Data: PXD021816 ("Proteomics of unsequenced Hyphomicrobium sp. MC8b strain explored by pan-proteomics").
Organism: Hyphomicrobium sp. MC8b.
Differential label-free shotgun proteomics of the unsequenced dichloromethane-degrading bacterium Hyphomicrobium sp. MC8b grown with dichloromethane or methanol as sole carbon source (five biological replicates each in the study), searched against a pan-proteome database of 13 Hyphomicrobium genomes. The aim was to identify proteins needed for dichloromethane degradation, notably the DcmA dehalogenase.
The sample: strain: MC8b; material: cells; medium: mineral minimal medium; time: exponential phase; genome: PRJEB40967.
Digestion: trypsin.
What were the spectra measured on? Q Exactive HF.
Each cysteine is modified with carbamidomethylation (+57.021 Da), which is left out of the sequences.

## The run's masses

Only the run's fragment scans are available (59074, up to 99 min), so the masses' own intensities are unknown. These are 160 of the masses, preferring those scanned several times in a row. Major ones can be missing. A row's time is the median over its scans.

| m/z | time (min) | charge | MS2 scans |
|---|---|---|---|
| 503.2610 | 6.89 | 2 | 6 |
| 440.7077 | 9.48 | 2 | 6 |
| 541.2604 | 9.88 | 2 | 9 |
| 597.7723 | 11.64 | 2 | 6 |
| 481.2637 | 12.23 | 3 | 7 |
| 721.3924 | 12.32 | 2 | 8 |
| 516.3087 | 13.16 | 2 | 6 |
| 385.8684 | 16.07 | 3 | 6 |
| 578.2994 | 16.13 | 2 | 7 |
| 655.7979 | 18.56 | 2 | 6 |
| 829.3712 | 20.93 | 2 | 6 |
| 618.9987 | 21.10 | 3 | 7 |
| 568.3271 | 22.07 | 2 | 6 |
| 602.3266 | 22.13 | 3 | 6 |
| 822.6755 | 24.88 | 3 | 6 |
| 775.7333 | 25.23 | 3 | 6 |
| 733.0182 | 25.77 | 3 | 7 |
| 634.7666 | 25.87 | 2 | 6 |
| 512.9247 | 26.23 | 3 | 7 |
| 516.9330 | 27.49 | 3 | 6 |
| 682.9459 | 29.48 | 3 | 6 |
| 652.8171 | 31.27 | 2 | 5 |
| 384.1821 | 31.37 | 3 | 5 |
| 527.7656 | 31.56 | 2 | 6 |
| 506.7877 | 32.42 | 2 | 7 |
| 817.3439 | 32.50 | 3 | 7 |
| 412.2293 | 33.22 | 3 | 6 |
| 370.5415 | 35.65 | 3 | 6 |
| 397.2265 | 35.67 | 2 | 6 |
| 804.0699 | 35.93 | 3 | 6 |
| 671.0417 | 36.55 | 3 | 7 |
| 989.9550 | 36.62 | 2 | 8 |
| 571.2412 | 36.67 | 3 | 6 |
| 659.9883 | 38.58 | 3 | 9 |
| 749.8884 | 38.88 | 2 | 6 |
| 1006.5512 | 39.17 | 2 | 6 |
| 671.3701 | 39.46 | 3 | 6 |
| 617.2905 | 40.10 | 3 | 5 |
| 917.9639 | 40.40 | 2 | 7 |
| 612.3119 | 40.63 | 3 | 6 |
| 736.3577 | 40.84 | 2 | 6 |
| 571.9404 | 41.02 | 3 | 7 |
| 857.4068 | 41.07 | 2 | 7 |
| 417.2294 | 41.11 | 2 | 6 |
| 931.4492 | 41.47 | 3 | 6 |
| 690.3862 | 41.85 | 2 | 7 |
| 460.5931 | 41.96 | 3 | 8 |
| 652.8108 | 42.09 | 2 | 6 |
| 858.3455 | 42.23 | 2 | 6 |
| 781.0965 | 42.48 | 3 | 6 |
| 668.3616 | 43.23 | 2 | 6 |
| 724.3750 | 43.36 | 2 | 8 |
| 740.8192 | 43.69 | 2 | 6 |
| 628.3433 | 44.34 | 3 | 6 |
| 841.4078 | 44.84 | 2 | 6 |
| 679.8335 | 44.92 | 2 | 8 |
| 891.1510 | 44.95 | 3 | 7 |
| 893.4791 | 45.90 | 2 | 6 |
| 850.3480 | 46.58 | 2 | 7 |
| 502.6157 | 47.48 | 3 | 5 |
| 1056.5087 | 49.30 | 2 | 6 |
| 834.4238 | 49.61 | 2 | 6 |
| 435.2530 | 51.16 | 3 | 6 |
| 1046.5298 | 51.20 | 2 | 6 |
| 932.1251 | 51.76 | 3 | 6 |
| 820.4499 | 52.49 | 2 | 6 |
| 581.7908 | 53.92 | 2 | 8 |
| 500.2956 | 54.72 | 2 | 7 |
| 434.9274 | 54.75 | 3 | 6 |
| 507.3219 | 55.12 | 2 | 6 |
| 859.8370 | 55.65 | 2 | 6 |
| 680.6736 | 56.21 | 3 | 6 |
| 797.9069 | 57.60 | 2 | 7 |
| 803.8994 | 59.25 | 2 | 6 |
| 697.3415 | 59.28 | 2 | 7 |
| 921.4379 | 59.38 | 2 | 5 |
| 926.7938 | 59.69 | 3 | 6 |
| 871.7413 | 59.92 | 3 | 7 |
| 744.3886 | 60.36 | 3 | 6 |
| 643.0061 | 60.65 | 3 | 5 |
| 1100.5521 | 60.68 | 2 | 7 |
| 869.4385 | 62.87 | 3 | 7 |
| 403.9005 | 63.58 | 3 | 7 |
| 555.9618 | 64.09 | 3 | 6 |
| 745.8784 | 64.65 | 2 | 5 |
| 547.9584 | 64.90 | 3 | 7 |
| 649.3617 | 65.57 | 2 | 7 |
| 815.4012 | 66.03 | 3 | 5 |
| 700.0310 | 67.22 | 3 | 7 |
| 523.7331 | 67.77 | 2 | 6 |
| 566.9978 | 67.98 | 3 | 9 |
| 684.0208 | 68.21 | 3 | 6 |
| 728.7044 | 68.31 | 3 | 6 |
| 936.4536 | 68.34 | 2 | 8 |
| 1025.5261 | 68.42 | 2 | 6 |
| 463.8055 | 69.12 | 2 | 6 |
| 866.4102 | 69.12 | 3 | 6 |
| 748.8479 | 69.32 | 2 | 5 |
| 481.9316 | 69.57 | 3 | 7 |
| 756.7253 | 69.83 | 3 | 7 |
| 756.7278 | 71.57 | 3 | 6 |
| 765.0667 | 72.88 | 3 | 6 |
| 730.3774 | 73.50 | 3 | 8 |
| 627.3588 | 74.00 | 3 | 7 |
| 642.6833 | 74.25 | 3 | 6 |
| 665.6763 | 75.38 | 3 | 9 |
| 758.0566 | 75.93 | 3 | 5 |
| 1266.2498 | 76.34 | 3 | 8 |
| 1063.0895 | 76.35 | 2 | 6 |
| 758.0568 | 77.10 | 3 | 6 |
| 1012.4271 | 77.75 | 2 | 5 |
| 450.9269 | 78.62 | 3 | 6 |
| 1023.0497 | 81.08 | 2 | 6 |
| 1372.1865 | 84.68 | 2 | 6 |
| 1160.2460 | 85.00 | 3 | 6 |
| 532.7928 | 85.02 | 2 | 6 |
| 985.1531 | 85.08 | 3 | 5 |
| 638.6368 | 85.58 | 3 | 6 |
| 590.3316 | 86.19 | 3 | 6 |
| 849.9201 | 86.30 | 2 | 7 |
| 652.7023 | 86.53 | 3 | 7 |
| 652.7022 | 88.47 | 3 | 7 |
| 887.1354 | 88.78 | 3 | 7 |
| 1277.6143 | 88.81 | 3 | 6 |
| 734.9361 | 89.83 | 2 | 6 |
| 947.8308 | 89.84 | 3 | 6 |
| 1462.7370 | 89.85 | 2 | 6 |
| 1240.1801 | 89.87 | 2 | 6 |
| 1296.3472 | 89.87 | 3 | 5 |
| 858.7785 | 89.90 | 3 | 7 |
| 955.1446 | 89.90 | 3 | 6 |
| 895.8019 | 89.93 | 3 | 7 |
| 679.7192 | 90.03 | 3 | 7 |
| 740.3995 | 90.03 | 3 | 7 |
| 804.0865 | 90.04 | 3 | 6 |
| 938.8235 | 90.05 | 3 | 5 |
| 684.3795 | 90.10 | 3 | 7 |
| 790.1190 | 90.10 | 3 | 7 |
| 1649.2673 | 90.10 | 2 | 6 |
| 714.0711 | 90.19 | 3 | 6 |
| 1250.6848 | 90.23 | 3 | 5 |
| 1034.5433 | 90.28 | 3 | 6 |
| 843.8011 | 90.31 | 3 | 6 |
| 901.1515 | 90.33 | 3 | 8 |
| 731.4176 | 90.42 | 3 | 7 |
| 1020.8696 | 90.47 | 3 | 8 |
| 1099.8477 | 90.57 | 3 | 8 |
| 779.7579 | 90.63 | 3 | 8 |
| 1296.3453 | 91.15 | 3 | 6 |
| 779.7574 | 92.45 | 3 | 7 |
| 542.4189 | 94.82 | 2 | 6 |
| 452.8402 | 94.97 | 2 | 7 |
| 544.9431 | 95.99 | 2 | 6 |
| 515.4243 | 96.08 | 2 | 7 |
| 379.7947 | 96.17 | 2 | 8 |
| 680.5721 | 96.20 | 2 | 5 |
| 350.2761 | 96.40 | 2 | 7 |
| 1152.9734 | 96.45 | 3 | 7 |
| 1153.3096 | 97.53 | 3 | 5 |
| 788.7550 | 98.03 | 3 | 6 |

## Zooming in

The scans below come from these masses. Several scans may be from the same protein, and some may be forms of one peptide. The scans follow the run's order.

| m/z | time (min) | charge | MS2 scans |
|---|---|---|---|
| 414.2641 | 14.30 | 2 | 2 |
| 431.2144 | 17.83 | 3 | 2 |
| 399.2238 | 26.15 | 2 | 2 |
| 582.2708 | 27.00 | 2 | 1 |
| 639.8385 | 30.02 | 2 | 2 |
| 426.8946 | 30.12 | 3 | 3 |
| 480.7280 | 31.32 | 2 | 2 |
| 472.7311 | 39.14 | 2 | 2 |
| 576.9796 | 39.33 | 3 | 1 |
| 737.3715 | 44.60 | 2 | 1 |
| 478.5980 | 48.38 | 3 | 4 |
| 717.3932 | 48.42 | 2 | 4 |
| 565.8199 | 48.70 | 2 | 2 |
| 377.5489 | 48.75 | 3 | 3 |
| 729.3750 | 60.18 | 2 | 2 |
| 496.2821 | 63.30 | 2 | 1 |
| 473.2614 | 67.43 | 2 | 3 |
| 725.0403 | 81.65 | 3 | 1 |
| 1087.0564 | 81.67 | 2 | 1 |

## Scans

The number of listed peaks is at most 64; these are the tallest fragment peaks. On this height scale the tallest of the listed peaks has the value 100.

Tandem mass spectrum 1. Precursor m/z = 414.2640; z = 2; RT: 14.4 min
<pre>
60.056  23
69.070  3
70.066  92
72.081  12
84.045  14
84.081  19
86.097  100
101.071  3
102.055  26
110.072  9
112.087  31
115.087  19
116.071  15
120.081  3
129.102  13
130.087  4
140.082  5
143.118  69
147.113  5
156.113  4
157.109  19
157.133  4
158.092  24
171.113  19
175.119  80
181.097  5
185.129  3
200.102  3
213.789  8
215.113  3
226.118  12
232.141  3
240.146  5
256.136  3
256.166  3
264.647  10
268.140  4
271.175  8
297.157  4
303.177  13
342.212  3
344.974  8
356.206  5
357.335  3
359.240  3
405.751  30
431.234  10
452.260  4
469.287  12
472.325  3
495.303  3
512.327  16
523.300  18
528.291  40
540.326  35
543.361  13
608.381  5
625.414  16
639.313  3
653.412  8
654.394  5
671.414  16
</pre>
Peaks accounted for: 175.119: y1 +R, 359.240: y3 +AI, 472.325: y4 +L, 543.361: y5 +A, 671.414: y6 +Q, 356.206: b3 +RQA, 469.287: b4 +L, 540.326: b5 +A, 653.412: b6 +I, 157.109: y1-18, 158.092: y1-17, 271.175: y2-17, 342.212: y3-17, 654.394: y6-17, 268.140: b2-17, 452.260: b4-17, 523.300: b5-17, 512.327: a5, 625.414: a6, 405.751: prec-17^2+, 256.166: internal-ALA, 84.045: imm Q-17, 86.097: imm L/I, 101.071: imm Q, 112.087: imm R-17
Interpretation: RQALAIR
Certainty: 0.95
Protein: Small ribosomal subunit protein uS7 (rpsG, A0A1I7ND79, Hyphomicrobium facile)

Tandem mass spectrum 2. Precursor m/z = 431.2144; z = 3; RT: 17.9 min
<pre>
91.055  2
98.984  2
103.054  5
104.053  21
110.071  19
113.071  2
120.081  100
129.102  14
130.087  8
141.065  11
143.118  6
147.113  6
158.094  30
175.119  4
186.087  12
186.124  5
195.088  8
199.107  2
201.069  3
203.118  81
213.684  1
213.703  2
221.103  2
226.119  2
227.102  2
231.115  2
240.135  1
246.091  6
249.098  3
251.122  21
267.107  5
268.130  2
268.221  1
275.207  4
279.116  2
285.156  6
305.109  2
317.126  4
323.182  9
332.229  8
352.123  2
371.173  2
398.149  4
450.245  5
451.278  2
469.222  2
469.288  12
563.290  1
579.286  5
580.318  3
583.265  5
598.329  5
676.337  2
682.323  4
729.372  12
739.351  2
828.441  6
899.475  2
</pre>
Peaks accounted for: 147.113: y1 +K, 275.207: y2 +K, 332.229: y3 +G, 469.288: y4 +H, 598.329: y5 +E, 729.372: y6 +M, 828.441: y7 +V, 899.475: y8 +A, 450.245: y8^2+, 279.116: b2 +FM, 129.102: y1-18, 130.087: y1-17, 451.278: y4-18, 580.318: y5-18, 251.122: a2, 158.094: internal-NA-28, 186.087: internal-NA, 186.124: internal-GK, 195.088: internal-HG, 231.115: internal-VM, 246.091: internal-MN, 249.098: internal-EH-18, 267.107: internal-EH, 285.156: internal-NAV, 317.126: internal-MNA, 323.182: internal-HGK, 398.149: internal-MEH, 104.053: imm M, 110.071: imm H, 120.081: imm F
Interpretation: FMNAVMEHGKK
Certainty: 0.99
Protein: Small ribosomal subunit protein uS7 (rpsG, A0A1I7ND79, Hyphomicrobium facile)

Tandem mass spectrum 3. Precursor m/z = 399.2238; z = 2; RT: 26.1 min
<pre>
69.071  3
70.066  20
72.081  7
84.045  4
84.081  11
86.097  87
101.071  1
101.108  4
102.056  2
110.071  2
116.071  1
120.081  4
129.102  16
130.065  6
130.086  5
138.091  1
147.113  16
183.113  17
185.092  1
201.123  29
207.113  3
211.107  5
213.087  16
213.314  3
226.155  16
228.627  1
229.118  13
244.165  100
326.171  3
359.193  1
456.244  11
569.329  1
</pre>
Peaks accounted for: 147.113: y1 +K, 244.165: y2 +P, 359.193: y3 +D, 456.244: y4 +P, 228.627: y4^2+, 569.329: y5 +I, 229.118: b2 +EV, 129.102: y1-18, 130.086: y1-17, 226.155: y2-18, 211.107: b2-18, 102.056: a1, 201.123: a2, 185.092: internal-PD-28, 213.087: internal-PD, 326.171: internal-IPD, 70.066: imm P, 72.081: imm V, 84.045: imm E-18, 84.081: imm K-17, 86.097: imm L/I, 101.108: imm K
Interpretation: EVIPDPK
Certainty: 0.99
Protein: Small ribosomal subunit protein uS7 (rpsG, A0A1I7ND79, Hyphomicrobium facile)

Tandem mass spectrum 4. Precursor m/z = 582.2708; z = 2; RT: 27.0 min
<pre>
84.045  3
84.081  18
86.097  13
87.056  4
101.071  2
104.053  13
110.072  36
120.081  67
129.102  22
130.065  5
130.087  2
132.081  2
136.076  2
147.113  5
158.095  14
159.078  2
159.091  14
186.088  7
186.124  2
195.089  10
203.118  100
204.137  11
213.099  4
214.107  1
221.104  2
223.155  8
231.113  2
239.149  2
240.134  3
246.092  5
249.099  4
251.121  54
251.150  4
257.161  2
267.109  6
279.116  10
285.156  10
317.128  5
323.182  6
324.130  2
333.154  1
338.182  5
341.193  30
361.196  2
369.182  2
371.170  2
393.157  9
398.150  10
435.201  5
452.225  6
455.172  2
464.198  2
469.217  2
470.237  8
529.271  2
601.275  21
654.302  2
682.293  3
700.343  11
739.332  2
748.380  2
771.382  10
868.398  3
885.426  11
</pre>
Compared with scan 2, the neutral mass is about 128.09 Da lighter. The peaks in common include scan 2's b2 and y1. Moved by the same mass: that scan's y3 to 204.137 (y2 here), y4 to 341.193 (y3 here), y5 to 470.237 (y4 here), y6 to 601.275 (y5 here), y7 to 700.343 (y6 here).
Peaks accounted for: 147.113: y1 +K, 204.137: y2 +G, 341.193: y3 +H, 470.237: y4 +E, 601.275: y5 +M, 700.343: y6 +V, 771.382: y7 +A, 885.426: y8 +N, 279.116: b2 +FM, 393.157: b3 +N, 464.198: b4 +A, 129.102: y1-18, 130.087: y1-17, 186.124: y2-18, 323.182: y3-18, 452.225: y4-18, 868.398: y8-17, 251.121: a2, 186.088: internal-NA, 195.089: internal-HG, 246.092: internal-MN, 249.099: internal-EH-18, 267.109: internal-EH, 285.156: internal-NAV, 317.128: internal-MNA, 324.130: internal-EHG, 398.150: internal-MEH, 455.172: internal-MEHG, 84.045: imm E-18, 84.081: imm K-17, 87.056: imm N, 104.053: imm M, 110.072: imm H, 120.081: imm F
Interpretation: FMNAVMEHGK
Certainty: 0.99
Protein: Small ribosomal subunit protein uS7 (rpsG, A0A1I7ND79, Hyphomicrobium facile)

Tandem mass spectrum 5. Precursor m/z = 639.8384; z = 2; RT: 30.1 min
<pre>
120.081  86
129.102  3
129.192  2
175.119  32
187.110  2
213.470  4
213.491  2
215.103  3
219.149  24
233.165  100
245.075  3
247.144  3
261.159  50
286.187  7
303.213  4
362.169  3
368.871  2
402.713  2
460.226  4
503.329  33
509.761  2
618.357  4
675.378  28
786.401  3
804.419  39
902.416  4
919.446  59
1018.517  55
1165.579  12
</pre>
Peaks accounted for: 175.119: y1 +R, 303.213: y2 +K, 503.329: y4 +TV, 618.357: y5 +D, 675.378: y6 +G, 804.419: y7 +E, 402.713: y7^2+, 919.446: y8 +D, 460.226: y8^2+, 1018.517: y9 +V, 509.761: y9^2+, 1165.579: y10 +F, 261.159: b2 +IF, 286.187: y2-17, 786.401: y7-18, 902.416: y8-17, 233.165: a2, 215.103: internal-VD, 219.149: internal-FV-28, 245.075: internal-DE, 247.144: internal-FV, 362.169: internal-FVD, 120.081: imm F
Interpretation: IFVDEGDTVKR
Certainty: 0.99

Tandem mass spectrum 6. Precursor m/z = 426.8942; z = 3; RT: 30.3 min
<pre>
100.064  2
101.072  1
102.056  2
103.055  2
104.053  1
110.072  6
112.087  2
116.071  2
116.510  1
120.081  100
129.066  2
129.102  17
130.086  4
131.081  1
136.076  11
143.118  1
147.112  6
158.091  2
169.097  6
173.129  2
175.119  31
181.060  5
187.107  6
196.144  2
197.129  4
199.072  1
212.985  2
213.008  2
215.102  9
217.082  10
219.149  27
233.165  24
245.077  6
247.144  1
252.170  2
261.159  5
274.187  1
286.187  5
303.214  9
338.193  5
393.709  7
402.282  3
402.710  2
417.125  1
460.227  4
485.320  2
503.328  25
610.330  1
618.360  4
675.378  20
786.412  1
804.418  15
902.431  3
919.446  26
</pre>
The same neutral mass as scan 5, at another charge and at about the same time. Shared peaks include that scan's y2, y4, y5, y6, y7, y7^2+, y8 and y8^2+.
Peaks accounted for: 175.119: y1 +R, 303.214: y2 +K, 402.282: y3 +V, 503.328: y4 +T, 252.170: y4^2+, 618.360: y5 +D, 675.378: y6 +G, 338.193: y6^2+, 804.418: y7 +E, 402.710: y7^2+, 919.446: y8 +D, 460.227: y8^2+, 261.159: b2 +IF, 158.091: y1-17, 286.187: y2-17, 485.320: y4-18, 786.412: y7-18, 393.709: y7-18^2+, 233.165: a2, 187.107: internal-VD-28, 199.072: internal-DT-18, 215.102: internal-VD, 217.082: internal-DT, 219.149: internal-FV-28, 245.077: internal-DE, 247.144: internal-FV, 417.125: internal-DEGD, 102.056: imm E, 112.087: imm R-17, 120.081: imm F
Interpretation: IFVDEGDTVKR
Certainty: 0.99

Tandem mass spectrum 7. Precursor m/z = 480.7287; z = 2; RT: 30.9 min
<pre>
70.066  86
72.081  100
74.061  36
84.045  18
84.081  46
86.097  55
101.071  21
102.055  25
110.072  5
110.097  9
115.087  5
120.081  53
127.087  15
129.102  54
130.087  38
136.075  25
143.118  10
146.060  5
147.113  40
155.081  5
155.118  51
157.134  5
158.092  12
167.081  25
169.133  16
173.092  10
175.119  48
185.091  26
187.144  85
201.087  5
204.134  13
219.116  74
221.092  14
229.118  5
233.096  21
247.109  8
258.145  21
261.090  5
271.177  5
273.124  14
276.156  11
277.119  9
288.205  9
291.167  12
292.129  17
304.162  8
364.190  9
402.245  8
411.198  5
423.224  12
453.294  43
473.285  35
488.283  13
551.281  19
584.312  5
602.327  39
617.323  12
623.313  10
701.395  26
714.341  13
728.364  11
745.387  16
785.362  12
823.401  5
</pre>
Peaks accounted for: 147.113: y1 +K, 276.156: y2 +E, 423.224: y3 +F, 551.281: y5 +GA, 714.341: y6 +Y, 247.109: b2 +M(+15.99)V, 129.102: y1-18, 130.087: y1-17, 258.145: y2-18, 219.116: a2, 292.129: internal-YGA, 72.081: imm V, 84.045: imm E-18, 84.081: imm K-17, 102.055: imm E, 120.081: imm F, 136.075: imm Y
Interpretation: M(+15.99)VYGAFEK
Certainty: 0.99
Protein: a variant or close relative of Small ribosomal subunit protein uS7 (rpsG, A0A1I7ND79, Hyphomicrobium facile)

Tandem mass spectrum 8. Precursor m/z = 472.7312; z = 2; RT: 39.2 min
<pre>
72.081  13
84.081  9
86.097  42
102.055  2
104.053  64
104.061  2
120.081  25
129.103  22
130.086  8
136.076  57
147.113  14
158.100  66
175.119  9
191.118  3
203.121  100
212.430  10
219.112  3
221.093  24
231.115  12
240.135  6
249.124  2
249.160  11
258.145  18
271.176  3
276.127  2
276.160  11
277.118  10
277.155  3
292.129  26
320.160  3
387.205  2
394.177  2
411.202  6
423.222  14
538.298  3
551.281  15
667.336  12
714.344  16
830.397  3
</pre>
Against scan 7, the neutral mass is about 16.00 Da lighter. Shared peaks include that scan's y1, y3, y5 and y6. Shifted by that mass: scan 7's b2 to 231.115.
Peaks accounted for: 147.113: y1 +K, 423.222: y3 +FE, 551.281: y5 +GA, 714.344: y6 +Y, 231.115: b2 +MV, 394.177: b3 +Y, 129.103: y1-18, 130.086: y1-17, 258.145: y2-18, 203.121: a2, 191.118: internal-AF-28, 219.112: internal-AF, 221.093: internal-YG, 249.124: internal-FE-28, 277.118: internal-FE, 292.129: internal-YGA, 320.160: internal-VYG, 72.081: imm V, 84.081: imm K-17, 102.055: imm E, 104.053: imm M, 120.081: imm F, 136.076: imm Y
Interpretation: MVYGAFEK
Certainty: 0.98
Protein: a variant or close relative of Small ribosomal subunit protein uS7 (rpsG, A0A1I7ND79, Hyphomicrobium facile)

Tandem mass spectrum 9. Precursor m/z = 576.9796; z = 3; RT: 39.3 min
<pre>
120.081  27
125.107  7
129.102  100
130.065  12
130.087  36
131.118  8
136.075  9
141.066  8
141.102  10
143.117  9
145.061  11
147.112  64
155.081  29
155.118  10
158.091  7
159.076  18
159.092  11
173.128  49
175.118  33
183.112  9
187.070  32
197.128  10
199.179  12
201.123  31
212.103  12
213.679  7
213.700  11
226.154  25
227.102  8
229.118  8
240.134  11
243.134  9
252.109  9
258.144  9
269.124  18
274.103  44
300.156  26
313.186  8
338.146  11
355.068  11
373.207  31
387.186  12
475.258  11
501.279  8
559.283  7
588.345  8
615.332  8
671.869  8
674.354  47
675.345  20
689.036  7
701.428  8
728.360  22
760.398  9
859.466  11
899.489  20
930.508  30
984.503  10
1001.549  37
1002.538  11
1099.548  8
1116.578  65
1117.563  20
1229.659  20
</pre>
Peaks accounted for: 147.112: y1 +K, 859.466: y8, 930.508: y9 +A, 1001.549: y10 +A, 501.279: y10^2+, 1116.578: y11 +D, 1229.659: y12 +L, 615.332: y12^2+, 671.869: y13^2+ +L, 201.123: b2 +LS, 258.144: b3 +G, 387.186: b4 +E, 984.503: b10, 129.102: y1-18, 130.087: y1-17, 1099.548: y11-17, 183.112: b2-18, 240.134: b3-18, 173.128: a2, 274.103: internal-SGE, 300.156: internal-GEL
Interpretation: LSGELLDAANNRGTAVK
Certainty: 0.99
Protein: Small ribosomal subunit protein uS7 (rpsG, A0A1I7ND79, Hyphomicrobium facile)

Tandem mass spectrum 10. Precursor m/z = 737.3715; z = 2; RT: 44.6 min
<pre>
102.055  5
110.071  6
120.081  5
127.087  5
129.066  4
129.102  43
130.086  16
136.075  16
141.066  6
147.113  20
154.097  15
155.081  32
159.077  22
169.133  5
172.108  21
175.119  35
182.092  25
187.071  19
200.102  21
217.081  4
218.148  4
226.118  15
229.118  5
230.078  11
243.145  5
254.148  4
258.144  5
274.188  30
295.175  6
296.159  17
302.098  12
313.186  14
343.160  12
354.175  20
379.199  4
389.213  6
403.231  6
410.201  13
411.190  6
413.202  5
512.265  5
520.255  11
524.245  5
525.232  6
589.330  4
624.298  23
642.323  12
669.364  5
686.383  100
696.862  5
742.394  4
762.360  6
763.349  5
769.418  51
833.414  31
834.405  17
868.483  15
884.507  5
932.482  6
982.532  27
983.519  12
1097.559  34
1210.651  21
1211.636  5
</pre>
Peaks accounted for: 175.119: y1 +R, 274.188: y2 +V, 403.231: y3 +E, 589.330: y5 +SV, 686.383: y6 +P, 833.414: y7 +M(+15.99), 932.482: y8 +V, 200.102: b2 +QA, 313.186: b3 +L, 669.364: y6-17, 769.418: y7-64, 868.483: y8-64, 982.532: y9-64, 1097.559: y10-64, 182.092: b2-18, 295.175: b3-18, 296.159: b3-17, 410.201: b4-18, 411.190: b4-17, 524.245: b5-18, 525.232: b5-17, 624.298: b6-17, 172.108: a2, 343.160: internal-LDN, 413.202: internal-PSVE, 102.055: imm E
Interpretation: QALDNVM(+15.99)PSVEVR
Certainty: 0.99
Protein: Small ribosomal subunit protein uS7 (rpsG, A0A1I7ND79, Hyphomicrobium facile)

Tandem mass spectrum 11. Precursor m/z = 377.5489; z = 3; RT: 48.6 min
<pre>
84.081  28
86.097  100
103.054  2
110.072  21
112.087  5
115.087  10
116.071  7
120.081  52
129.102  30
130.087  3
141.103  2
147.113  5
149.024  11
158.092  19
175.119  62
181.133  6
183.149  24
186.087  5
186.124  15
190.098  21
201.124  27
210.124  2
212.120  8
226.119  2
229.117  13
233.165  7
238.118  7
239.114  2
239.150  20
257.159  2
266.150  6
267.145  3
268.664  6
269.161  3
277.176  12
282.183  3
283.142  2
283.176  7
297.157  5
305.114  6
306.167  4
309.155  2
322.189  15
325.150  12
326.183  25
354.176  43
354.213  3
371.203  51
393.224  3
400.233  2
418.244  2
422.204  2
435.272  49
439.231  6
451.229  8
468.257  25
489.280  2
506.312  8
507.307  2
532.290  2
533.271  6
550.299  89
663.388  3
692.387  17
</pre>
Peaks accounted for: 175.119: y1 +R, 322.189: y2 +F, 435.272: y3 +L, 550.299: y4 +D, 663.388: y5 +I, 186.124: b2 +GK, 257.159: b3 +A, 371.203: b4 +N, 468.257: b5 +P, 158.092: y1-17, 418.244: y3-17, 532.290: y4-18, 533.271: y4-17, 239.150: b3-18, 120.081: b3-18^2+, 354.176: b4-17, 451.229: b5-17, 226.119: b5-17^2+, 186.087: internal-AN, 201.124: internal-ID-28, 229.117: internal-ID, 283.142: internal-ANP, 84.081: imm K-17, 86.097: imm L/I, 112.087: imm R-17
Interpretation: GKANPIDLFR
Certainty: 0.50
Could also be: GKANPLDLFR (confidence 0.50)
Protein: Small ribosomal subunit protein uS7 (rpsG, A0A1I7ND79, Hyphomicrobium facile)

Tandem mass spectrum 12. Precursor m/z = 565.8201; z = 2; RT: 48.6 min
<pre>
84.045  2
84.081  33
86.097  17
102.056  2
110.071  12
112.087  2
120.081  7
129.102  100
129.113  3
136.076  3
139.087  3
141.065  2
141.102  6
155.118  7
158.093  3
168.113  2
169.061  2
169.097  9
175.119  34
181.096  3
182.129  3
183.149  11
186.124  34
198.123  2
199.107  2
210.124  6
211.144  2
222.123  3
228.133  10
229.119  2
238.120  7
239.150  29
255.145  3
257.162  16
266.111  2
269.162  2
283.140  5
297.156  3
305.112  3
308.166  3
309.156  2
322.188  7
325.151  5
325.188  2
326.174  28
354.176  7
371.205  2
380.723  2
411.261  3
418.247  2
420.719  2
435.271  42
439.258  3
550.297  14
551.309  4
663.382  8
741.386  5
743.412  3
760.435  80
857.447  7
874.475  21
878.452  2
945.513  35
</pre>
Peaks accounted for: 175.119: y1 +R, 322.188: y2 +F, 435.271: y3 +L, 550.297: y4 +D, 663.382: y5 +I, 760.435: y6 +P, 380.723: y6^2+, 874.475: y7 +N, 945.513: y8 +A, 186.124: b2 +GK, 257.162: b3 +A, 371.205: b4 +N, 158.093: y1-17, 418.247: y3-17, 743.412: y6-17, 857.447: y7-17, 168.113: b2-18, 169.097: b2-17, 239.150: b3-18, 354.176: b4-17, 183.149: internal-PI-28, 211.144: internal-PI, 229.119: internal-ID, 283.140: internal-ANP, 325.188: internal-NPI, 439.258: internal-PIDL, 84.081: imm K-17, 86.097: imm L/I, 112.087: imm R-17, 120.081: imm F, 129.113: imm R
Interpretation: GKANPIDLFR
Certainty: 0.50
Could also be: GKANPLDLFR (confidence 0.50)
Protein: Small ribosomal subunit protein uS7 (rpsG, A0A1I7ND79, Hyphomicrobium facile)

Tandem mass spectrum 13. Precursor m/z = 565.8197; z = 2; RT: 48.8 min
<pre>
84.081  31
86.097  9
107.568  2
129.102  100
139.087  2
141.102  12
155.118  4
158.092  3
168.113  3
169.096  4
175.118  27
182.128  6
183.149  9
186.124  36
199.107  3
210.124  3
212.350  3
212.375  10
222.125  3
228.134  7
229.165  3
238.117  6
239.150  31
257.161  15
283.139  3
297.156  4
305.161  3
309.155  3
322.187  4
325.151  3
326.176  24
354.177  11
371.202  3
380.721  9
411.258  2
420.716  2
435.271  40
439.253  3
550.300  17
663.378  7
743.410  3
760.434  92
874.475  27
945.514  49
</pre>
Peaks accounted for: 175.118: y1 +R, 322.187: y2 +F, 435.271: y3 +L, 550.300: y4 +D, 663.378: y5 +I, 760.434: y6 +P, 380.721: y6^2+, 874.475: y7 +N, 945.514: y8 +A, 186.124: b2 +GK, 257.161: b3 +A, 371.202: b4 +N, 158.092: y1-17, 305.161: y2-17, 743.410: y6-17, 168.113: b2-18, 169.096: b2-17, 239.150: b3-18, 354.177: b4-17, 229.165: a3, 283.139: internal-ANP, 439.253: internal-PIDL, 84.081: imm K-17, 86.097: imm L/I
Interpretation: GKANPIDLFR
Certainty: 0.50
Could also be: GKANPLDLFR (confidence 0.50)
Protein: Small ribosomal subunit protein uS7 (rpsG, A0A1I7ND79, Hyphomicrobium facile)

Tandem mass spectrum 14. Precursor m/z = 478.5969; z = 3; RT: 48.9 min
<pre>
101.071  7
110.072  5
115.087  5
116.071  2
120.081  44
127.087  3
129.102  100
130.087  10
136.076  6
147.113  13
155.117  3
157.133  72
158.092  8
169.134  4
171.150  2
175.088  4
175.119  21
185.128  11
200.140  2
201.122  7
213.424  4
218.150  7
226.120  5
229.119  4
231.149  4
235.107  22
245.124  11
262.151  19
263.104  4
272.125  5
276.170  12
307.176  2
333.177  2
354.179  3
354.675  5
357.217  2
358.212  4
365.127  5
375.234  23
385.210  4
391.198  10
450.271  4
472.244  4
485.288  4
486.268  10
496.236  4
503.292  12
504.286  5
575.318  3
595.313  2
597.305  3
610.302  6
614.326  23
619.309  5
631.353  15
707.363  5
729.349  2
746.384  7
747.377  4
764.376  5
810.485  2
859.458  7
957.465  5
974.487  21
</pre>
Peaks accounted for: 175.119: y1 +R, 262.151: y2 +S, 375.234: y3 +L, 503.292: y4 +Q, 631.353: y5 +Q, 746.384: y6 +D, 859.458: y7 +I, 974.487: y8 +D, 185.128: b2 +AI, 575.318: b5 +FKD, 158.092: y1-17, 245.124: y2-17, 358.212: y3-17, 485.288: y4-18, 486.268: y4-17, 614.326: y5-17, 307.176: y5-18^2+, 729.349: y6-17, 957.465: y8-17, 157.133: a2, 201.122: internal-LS, 229.119: internal-DI, 276.170: internal-FK, 391.198: internal-FKD, 101.071: imm Q, 120.081: imm F
Interpretation: AIFKDIDQQLSR
Certainty: 0.99

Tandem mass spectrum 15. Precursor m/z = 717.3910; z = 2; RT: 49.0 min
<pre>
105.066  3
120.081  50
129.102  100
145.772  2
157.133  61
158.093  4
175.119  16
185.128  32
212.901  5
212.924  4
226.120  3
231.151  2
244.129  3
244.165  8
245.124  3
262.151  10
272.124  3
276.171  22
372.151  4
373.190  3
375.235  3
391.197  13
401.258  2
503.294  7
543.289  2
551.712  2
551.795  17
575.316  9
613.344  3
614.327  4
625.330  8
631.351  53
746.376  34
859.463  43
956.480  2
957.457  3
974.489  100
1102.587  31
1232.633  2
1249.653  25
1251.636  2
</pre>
The same neutral mass as scan 14, in a different charge state and at about the same time. The peaks in common include that scan's y1, y2, y3, y4, y5, y6, y7 and y8.
Peaks accounted for: 175.119: y1 +R, 262.151: y2 +S, 375.235: y3 +L, 503.294: y4 +Q, 631.351: y5 +Q, 746.376: y6 +D, 859.463: y7 +I, 974.489: y8 +D, 1102.587: y9 +K, 551.795: y9^2+, 1249.653: y10 +F, 625.330: y10^2+, 185.128: b2 +AI, 575.316: b5 +FKD, 158.093: y1-17, 245.124: y2-17, 613.344: y5-18, 614.327: y5-17, 956.480: y8-18, 957.457: y8-17, 1232.633: y10-17, 157.133: a2, 244.129: internal-KD, 276.171: internal-FK, 372.151: internal-DQQ, 391.197: internal-FKD, 120.081: imm F
Interpretation: AIFKDIDQQLSR
Certainty: 0.99

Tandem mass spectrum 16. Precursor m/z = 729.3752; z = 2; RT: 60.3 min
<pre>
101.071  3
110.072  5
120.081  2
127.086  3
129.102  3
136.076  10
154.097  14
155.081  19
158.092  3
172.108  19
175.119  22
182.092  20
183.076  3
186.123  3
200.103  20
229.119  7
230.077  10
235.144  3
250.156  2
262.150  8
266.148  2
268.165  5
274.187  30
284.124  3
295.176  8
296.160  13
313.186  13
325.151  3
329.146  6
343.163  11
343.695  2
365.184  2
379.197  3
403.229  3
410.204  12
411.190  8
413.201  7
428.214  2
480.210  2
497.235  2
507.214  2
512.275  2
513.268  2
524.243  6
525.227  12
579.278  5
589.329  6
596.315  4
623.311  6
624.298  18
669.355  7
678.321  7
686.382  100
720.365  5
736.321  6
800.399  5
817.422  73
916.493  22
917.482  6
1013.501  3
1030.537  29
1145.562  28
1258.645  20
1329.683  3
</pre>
Against scan 10, this peptide measures about 15.99 Da lighter. Recurring here: scan 10's b2, b3, y1, y2, y3, y5 and y6. Shifted by that mass: that scan's y7 to 817.422, y8 to 916.493.
Peaks accounted for: 175.119: y1 +R, 274.187: y2 +V, 403.229: y3 +E, 589.329: y5 +SV, 686.382: y6 +P, 343.695: y6^2+, 817.422: y7 +M, 916.493: y8 +V, 1030.537: y9 +N, 1145.562: y10 +D, 1258.645: y11 +L, 1329.683: y12 +A, 200.103: b2 +QA, 313.186: b3 +L, 428.214: b4 +D, 158.092: y1-17, 669.355: y6-17, 800.399: y7-17, 1013.501: y9-17, 182.092: b2-18, 183.076: b2-17, 295.176: b3-18, 296.160: b3-17, 410.204: b4-18, 411.190: b4-17, 524.243: b5-18, 525.227: b5-17, 623.311: b6-18, 624.298: b6-17, 101.071: a1, 172.108: a2, 720.365: prec-18^2+, 229.119: internal-LD, 230.077: internal-DN, 329.146: internal-DNV, 343.163: internal-LDN, 413.201: internal-PSVE
Interpretation: QALDNVMPSVEVR
Certainty: 0.99
Protein: Small ribosomal subunit protein uS7 (rpsG, A0A1I7ND79, Hyphomicrobium facile)

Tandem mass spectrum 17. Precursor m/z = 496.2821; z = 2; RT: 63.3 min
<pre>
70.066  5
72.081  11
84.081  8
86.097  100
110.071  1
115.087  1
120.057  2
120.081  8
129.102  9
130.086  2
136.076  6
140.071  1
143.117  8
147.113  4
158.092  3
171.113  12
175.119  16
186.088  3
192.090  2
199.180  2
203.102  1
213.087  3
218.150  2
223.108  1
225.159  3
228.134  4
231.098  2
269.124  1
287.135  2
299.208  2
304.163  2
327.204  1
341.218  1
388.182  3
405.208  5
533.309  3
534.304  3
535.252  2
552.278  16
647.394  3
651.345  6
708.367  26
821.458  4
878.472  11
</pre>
Peaks accounted for: 175.119: y1 +R, 304.163: y2 +E, 405.208: y3 +T, 552.278: y4 +F, 651.345: y5 +V, 708.367: y6 +G, 821.458: y7 +L, 878.472: y8 +G, 171.113: b2 +LG, 341.218: b4 +LG, 158.092: y1-17, 287.135: y2-17, 388.182: y3-17, 535.252: y4-17, 143.117: a2, 203.102: internal-TE-28, 213.087: internal-TE-18, 228.134: internal-GLG, 231.098: internal-TE, 327.204: internal-GLGV, 72.081: imm V, 86.097: imm L/I, 120.081: imm F
Interpretation: LGLGVFTER
Certainty: 0.99

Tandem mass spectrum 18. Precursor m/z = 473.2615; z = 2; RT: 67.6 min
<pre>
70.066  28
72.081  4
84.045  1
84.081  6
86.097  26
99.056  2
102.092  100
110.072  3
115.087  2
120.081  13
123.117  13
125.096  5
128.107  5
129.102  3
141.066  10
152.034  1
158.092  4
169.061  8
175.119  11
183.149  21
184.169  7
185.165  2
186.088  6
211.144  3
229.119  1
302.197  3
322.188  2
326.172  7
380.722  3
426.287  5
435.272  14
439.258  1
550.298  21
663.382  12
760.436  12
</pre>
Peaks accounted for: 175.119: y1 +R, 322.188: y2 +F, 435.272: y3 +L, 550.298: y4 +D, 663.382: y5 +I, 760.436: y6 +P, 380.722: y6^2+, 186.088: b2 +AN, 169.061: b2-17, 158.092: a2, 183.149: internal-PI-28, 211.144: internal-PI, 229.119: internal-ID, 326.172: internal-PID, 439.258: internal-PIDL, 70.066: imm P, 86.097: imm L/I, 120.081: imm F
Interpretation: ANPIDLFR
Certainty: 0.50
Could also be: ANPLDLFR (confidence 0.50)
Protein: Small ribosomal subunit protein uS7 (rpsG, A0A1I7ND79, Hyphomicrobium facile)

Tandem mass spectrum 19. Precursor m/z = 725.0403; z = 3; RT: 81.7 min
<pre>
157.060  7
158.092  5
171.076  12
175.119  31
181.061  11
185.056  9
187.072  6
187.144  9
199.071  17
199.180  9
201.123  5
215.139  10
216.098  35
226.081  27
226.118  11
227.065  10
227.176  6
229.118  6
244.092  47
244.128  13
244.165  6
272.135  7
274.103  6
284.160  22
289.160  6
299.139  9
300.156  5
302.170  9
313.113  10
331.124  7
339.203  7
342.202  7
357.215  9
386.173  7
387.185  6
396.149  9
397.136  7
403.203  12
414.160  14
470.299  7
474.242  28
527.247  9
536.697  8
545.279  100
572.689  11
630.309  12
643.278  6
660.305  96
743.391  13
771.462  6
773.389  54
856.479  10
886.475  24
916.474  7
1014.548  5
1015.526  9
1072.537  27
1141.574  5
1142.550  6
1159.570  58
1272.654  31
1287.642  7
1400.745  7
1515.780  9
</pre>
Peaks accounted for: 175.119: y1 +R, 289.160: y2 +N, 403.203: y3 +N, 474.242: y4 +A, 545.279: y5 +A, 660.305: y6 +D, 773.389: y7 +L, 886.475: y8 +L, 1072.537: y10 +GE, 1159.570: y11 +S, 1272.654: y12 +L, 1515.780: y14 +DK, 244.092: b2 +NE, 331.124: b3 +S, 1014.548: b9, 1287.642: b12 +SGE, 158.092: y1-17, 272.135: y2-17, 643.278: y6-17, 1142.550: y11-17, 226.081: b2-18, 227.065: b2-17, 313.113: b3-18, 414.160: b4-18, 527.247: b5-18, 1141.574: b11-17, 216.098: a2, 187.072: internal-GE, 187.144: internal-TL-28, 199.180: internal-LI-28, 201.123: internal-LS, 215.139: internal-TL, 227.176: internal-LI, 229.118: internal-ID, 244.128: internal-DK, 274.103: internal-SGE, 284.160: internal-STL-18, 300.156: internal-GEL, 302.170: internal-STL, 342.202: internal-LID, 357.215: internal-IDK, 387.185: internal-LSGE, 470.299: internal-LIDK
Interpretation: NESTLIDKLSGELLDAANNR
Certainty: 0.99
Protein: Small ribosomal subunit protein uS7 (rpsG, A0A1I7ND79, Hyphomicrobium facile)

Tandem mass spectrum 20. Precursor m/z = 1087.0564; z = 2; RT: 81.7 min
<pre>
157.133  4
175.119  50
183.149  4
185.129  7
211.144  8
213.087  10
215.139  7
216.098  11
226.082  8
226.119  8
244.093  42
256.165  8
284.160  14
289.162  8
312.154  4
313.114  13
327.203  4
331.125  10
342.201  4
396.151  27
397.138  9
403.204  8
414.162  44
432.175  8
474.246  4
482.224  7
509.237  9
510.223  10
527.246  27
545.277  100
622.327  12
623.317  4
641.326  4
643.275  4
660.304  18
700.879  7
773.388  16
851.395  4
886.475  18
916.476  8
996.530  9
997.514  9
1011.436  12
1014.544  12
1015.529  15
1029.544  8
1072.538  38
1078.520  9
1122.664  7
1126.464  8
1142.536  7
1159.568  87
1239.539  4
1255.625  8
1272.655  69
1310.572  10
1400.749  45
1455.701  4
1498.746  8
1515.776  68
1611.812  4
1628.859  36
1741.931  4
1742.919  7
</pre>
Same neutral mass as scan 19, in a different charge state and at about the same time. Shared peaks include scan 19's y5, y6, y7, y8, y10, y11, y12 and y14.
Peaks accounted for: 175.119: y1 +R, 289.162: y2 +N, 403.204: y3 +N, 474.246: y4 +A, 545.277: y5 +A, 660.304: y6 +D, 773.388: y7 +L, 886.475: y8 +L, 1015.529: y9 +E, 1072.538: y10 +G, 1159.568: y11 +S, 1272.655: y12 +L, 1515.776: y14 +DK, 1741.931: y16 +LI, 244.093: b2 +NE, 331.125: b3 +S, 432.175: b4 +T, 1014.544: b9, 643.275: y6-17, 1142.536: y11-17, 1255.625: y12-17, 1498.746: y14-17, 226.082: b2-18, 313.114: b3-18, 414.162: b4-18, 527.246: b5-18, 996.530: b9-18, 997.514: b9-17, 1611.812: b15-17, 216.098: a2, 215.139: internal-TL, 342.201: internal-LID
Interpretation: NESTLIDKLSGELLDAANNR
Certainty: 0.99
Protein: Small ribosomal subunit protein uS7 (rpsG, A0A1I7ND79, Hyphomicrobium facile)

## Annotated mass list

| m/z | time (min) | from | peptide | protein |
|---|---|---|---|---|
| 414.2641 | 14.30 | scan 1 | RQALAIR | rpsG |
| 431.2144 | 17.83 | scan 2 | FMNAVMEHGKK | rpsG |
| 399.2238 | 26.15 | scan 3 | EVIPDPK | rpsG |
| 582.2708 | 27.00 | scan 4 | FMNAVMEHGK | rpsG |
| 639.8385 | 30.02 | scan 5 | IFVDEGDTVKR | - |
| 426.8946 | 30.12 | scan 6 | IFVDEGDTVKR | - |
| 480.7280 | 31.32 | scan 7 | M(+15.99)VYGAFEK | a variant or close relative of rpsG |
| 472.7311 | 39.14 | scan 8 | MVYGAFEK | a variant or close relative of rpsG |
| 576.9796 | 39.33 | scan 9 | LSGELLDAANNRGTAVK | rpsG |
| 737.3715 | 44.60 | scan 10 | QALDNVM(+15.99)PSVEVR | rpsG |
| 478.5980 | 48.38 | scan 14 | AIFKDIDQQLSR | - |
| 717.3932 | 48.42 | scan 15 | AIFKDIDQQLSR | - |
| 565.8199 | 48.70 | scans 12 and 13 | GKANPIDLFR (I or L uncertain) | rpsG |
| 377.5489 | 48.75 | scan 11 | GKANPIDLFR (I or L uncertain) | rpsG |
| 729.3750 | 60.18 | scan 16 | QALDNVMPSVEVR | rpsG |
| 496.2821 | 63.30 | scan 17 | LGLGVFTER | - |
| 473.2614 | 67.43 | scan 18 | ANPIDLFR (I or L uncertain) | rpsG |
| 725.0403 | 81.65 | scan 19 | NESTLIDKLSGELLDAANNR | rpsG |
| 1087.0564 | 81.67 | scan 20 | NESTLIDKLSGELLDAANNR | rpsG |

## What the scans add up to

- Scans 1, 2, 3, 4, 7, 8, 9, 10, 11, 12, 13, 16, 18, 19 and 20: 10 peptides of Small ribosomal subunit protein uS7 (rpsG, A0A1I7ND79, Hyphomicrobium facile) or of its close relatives.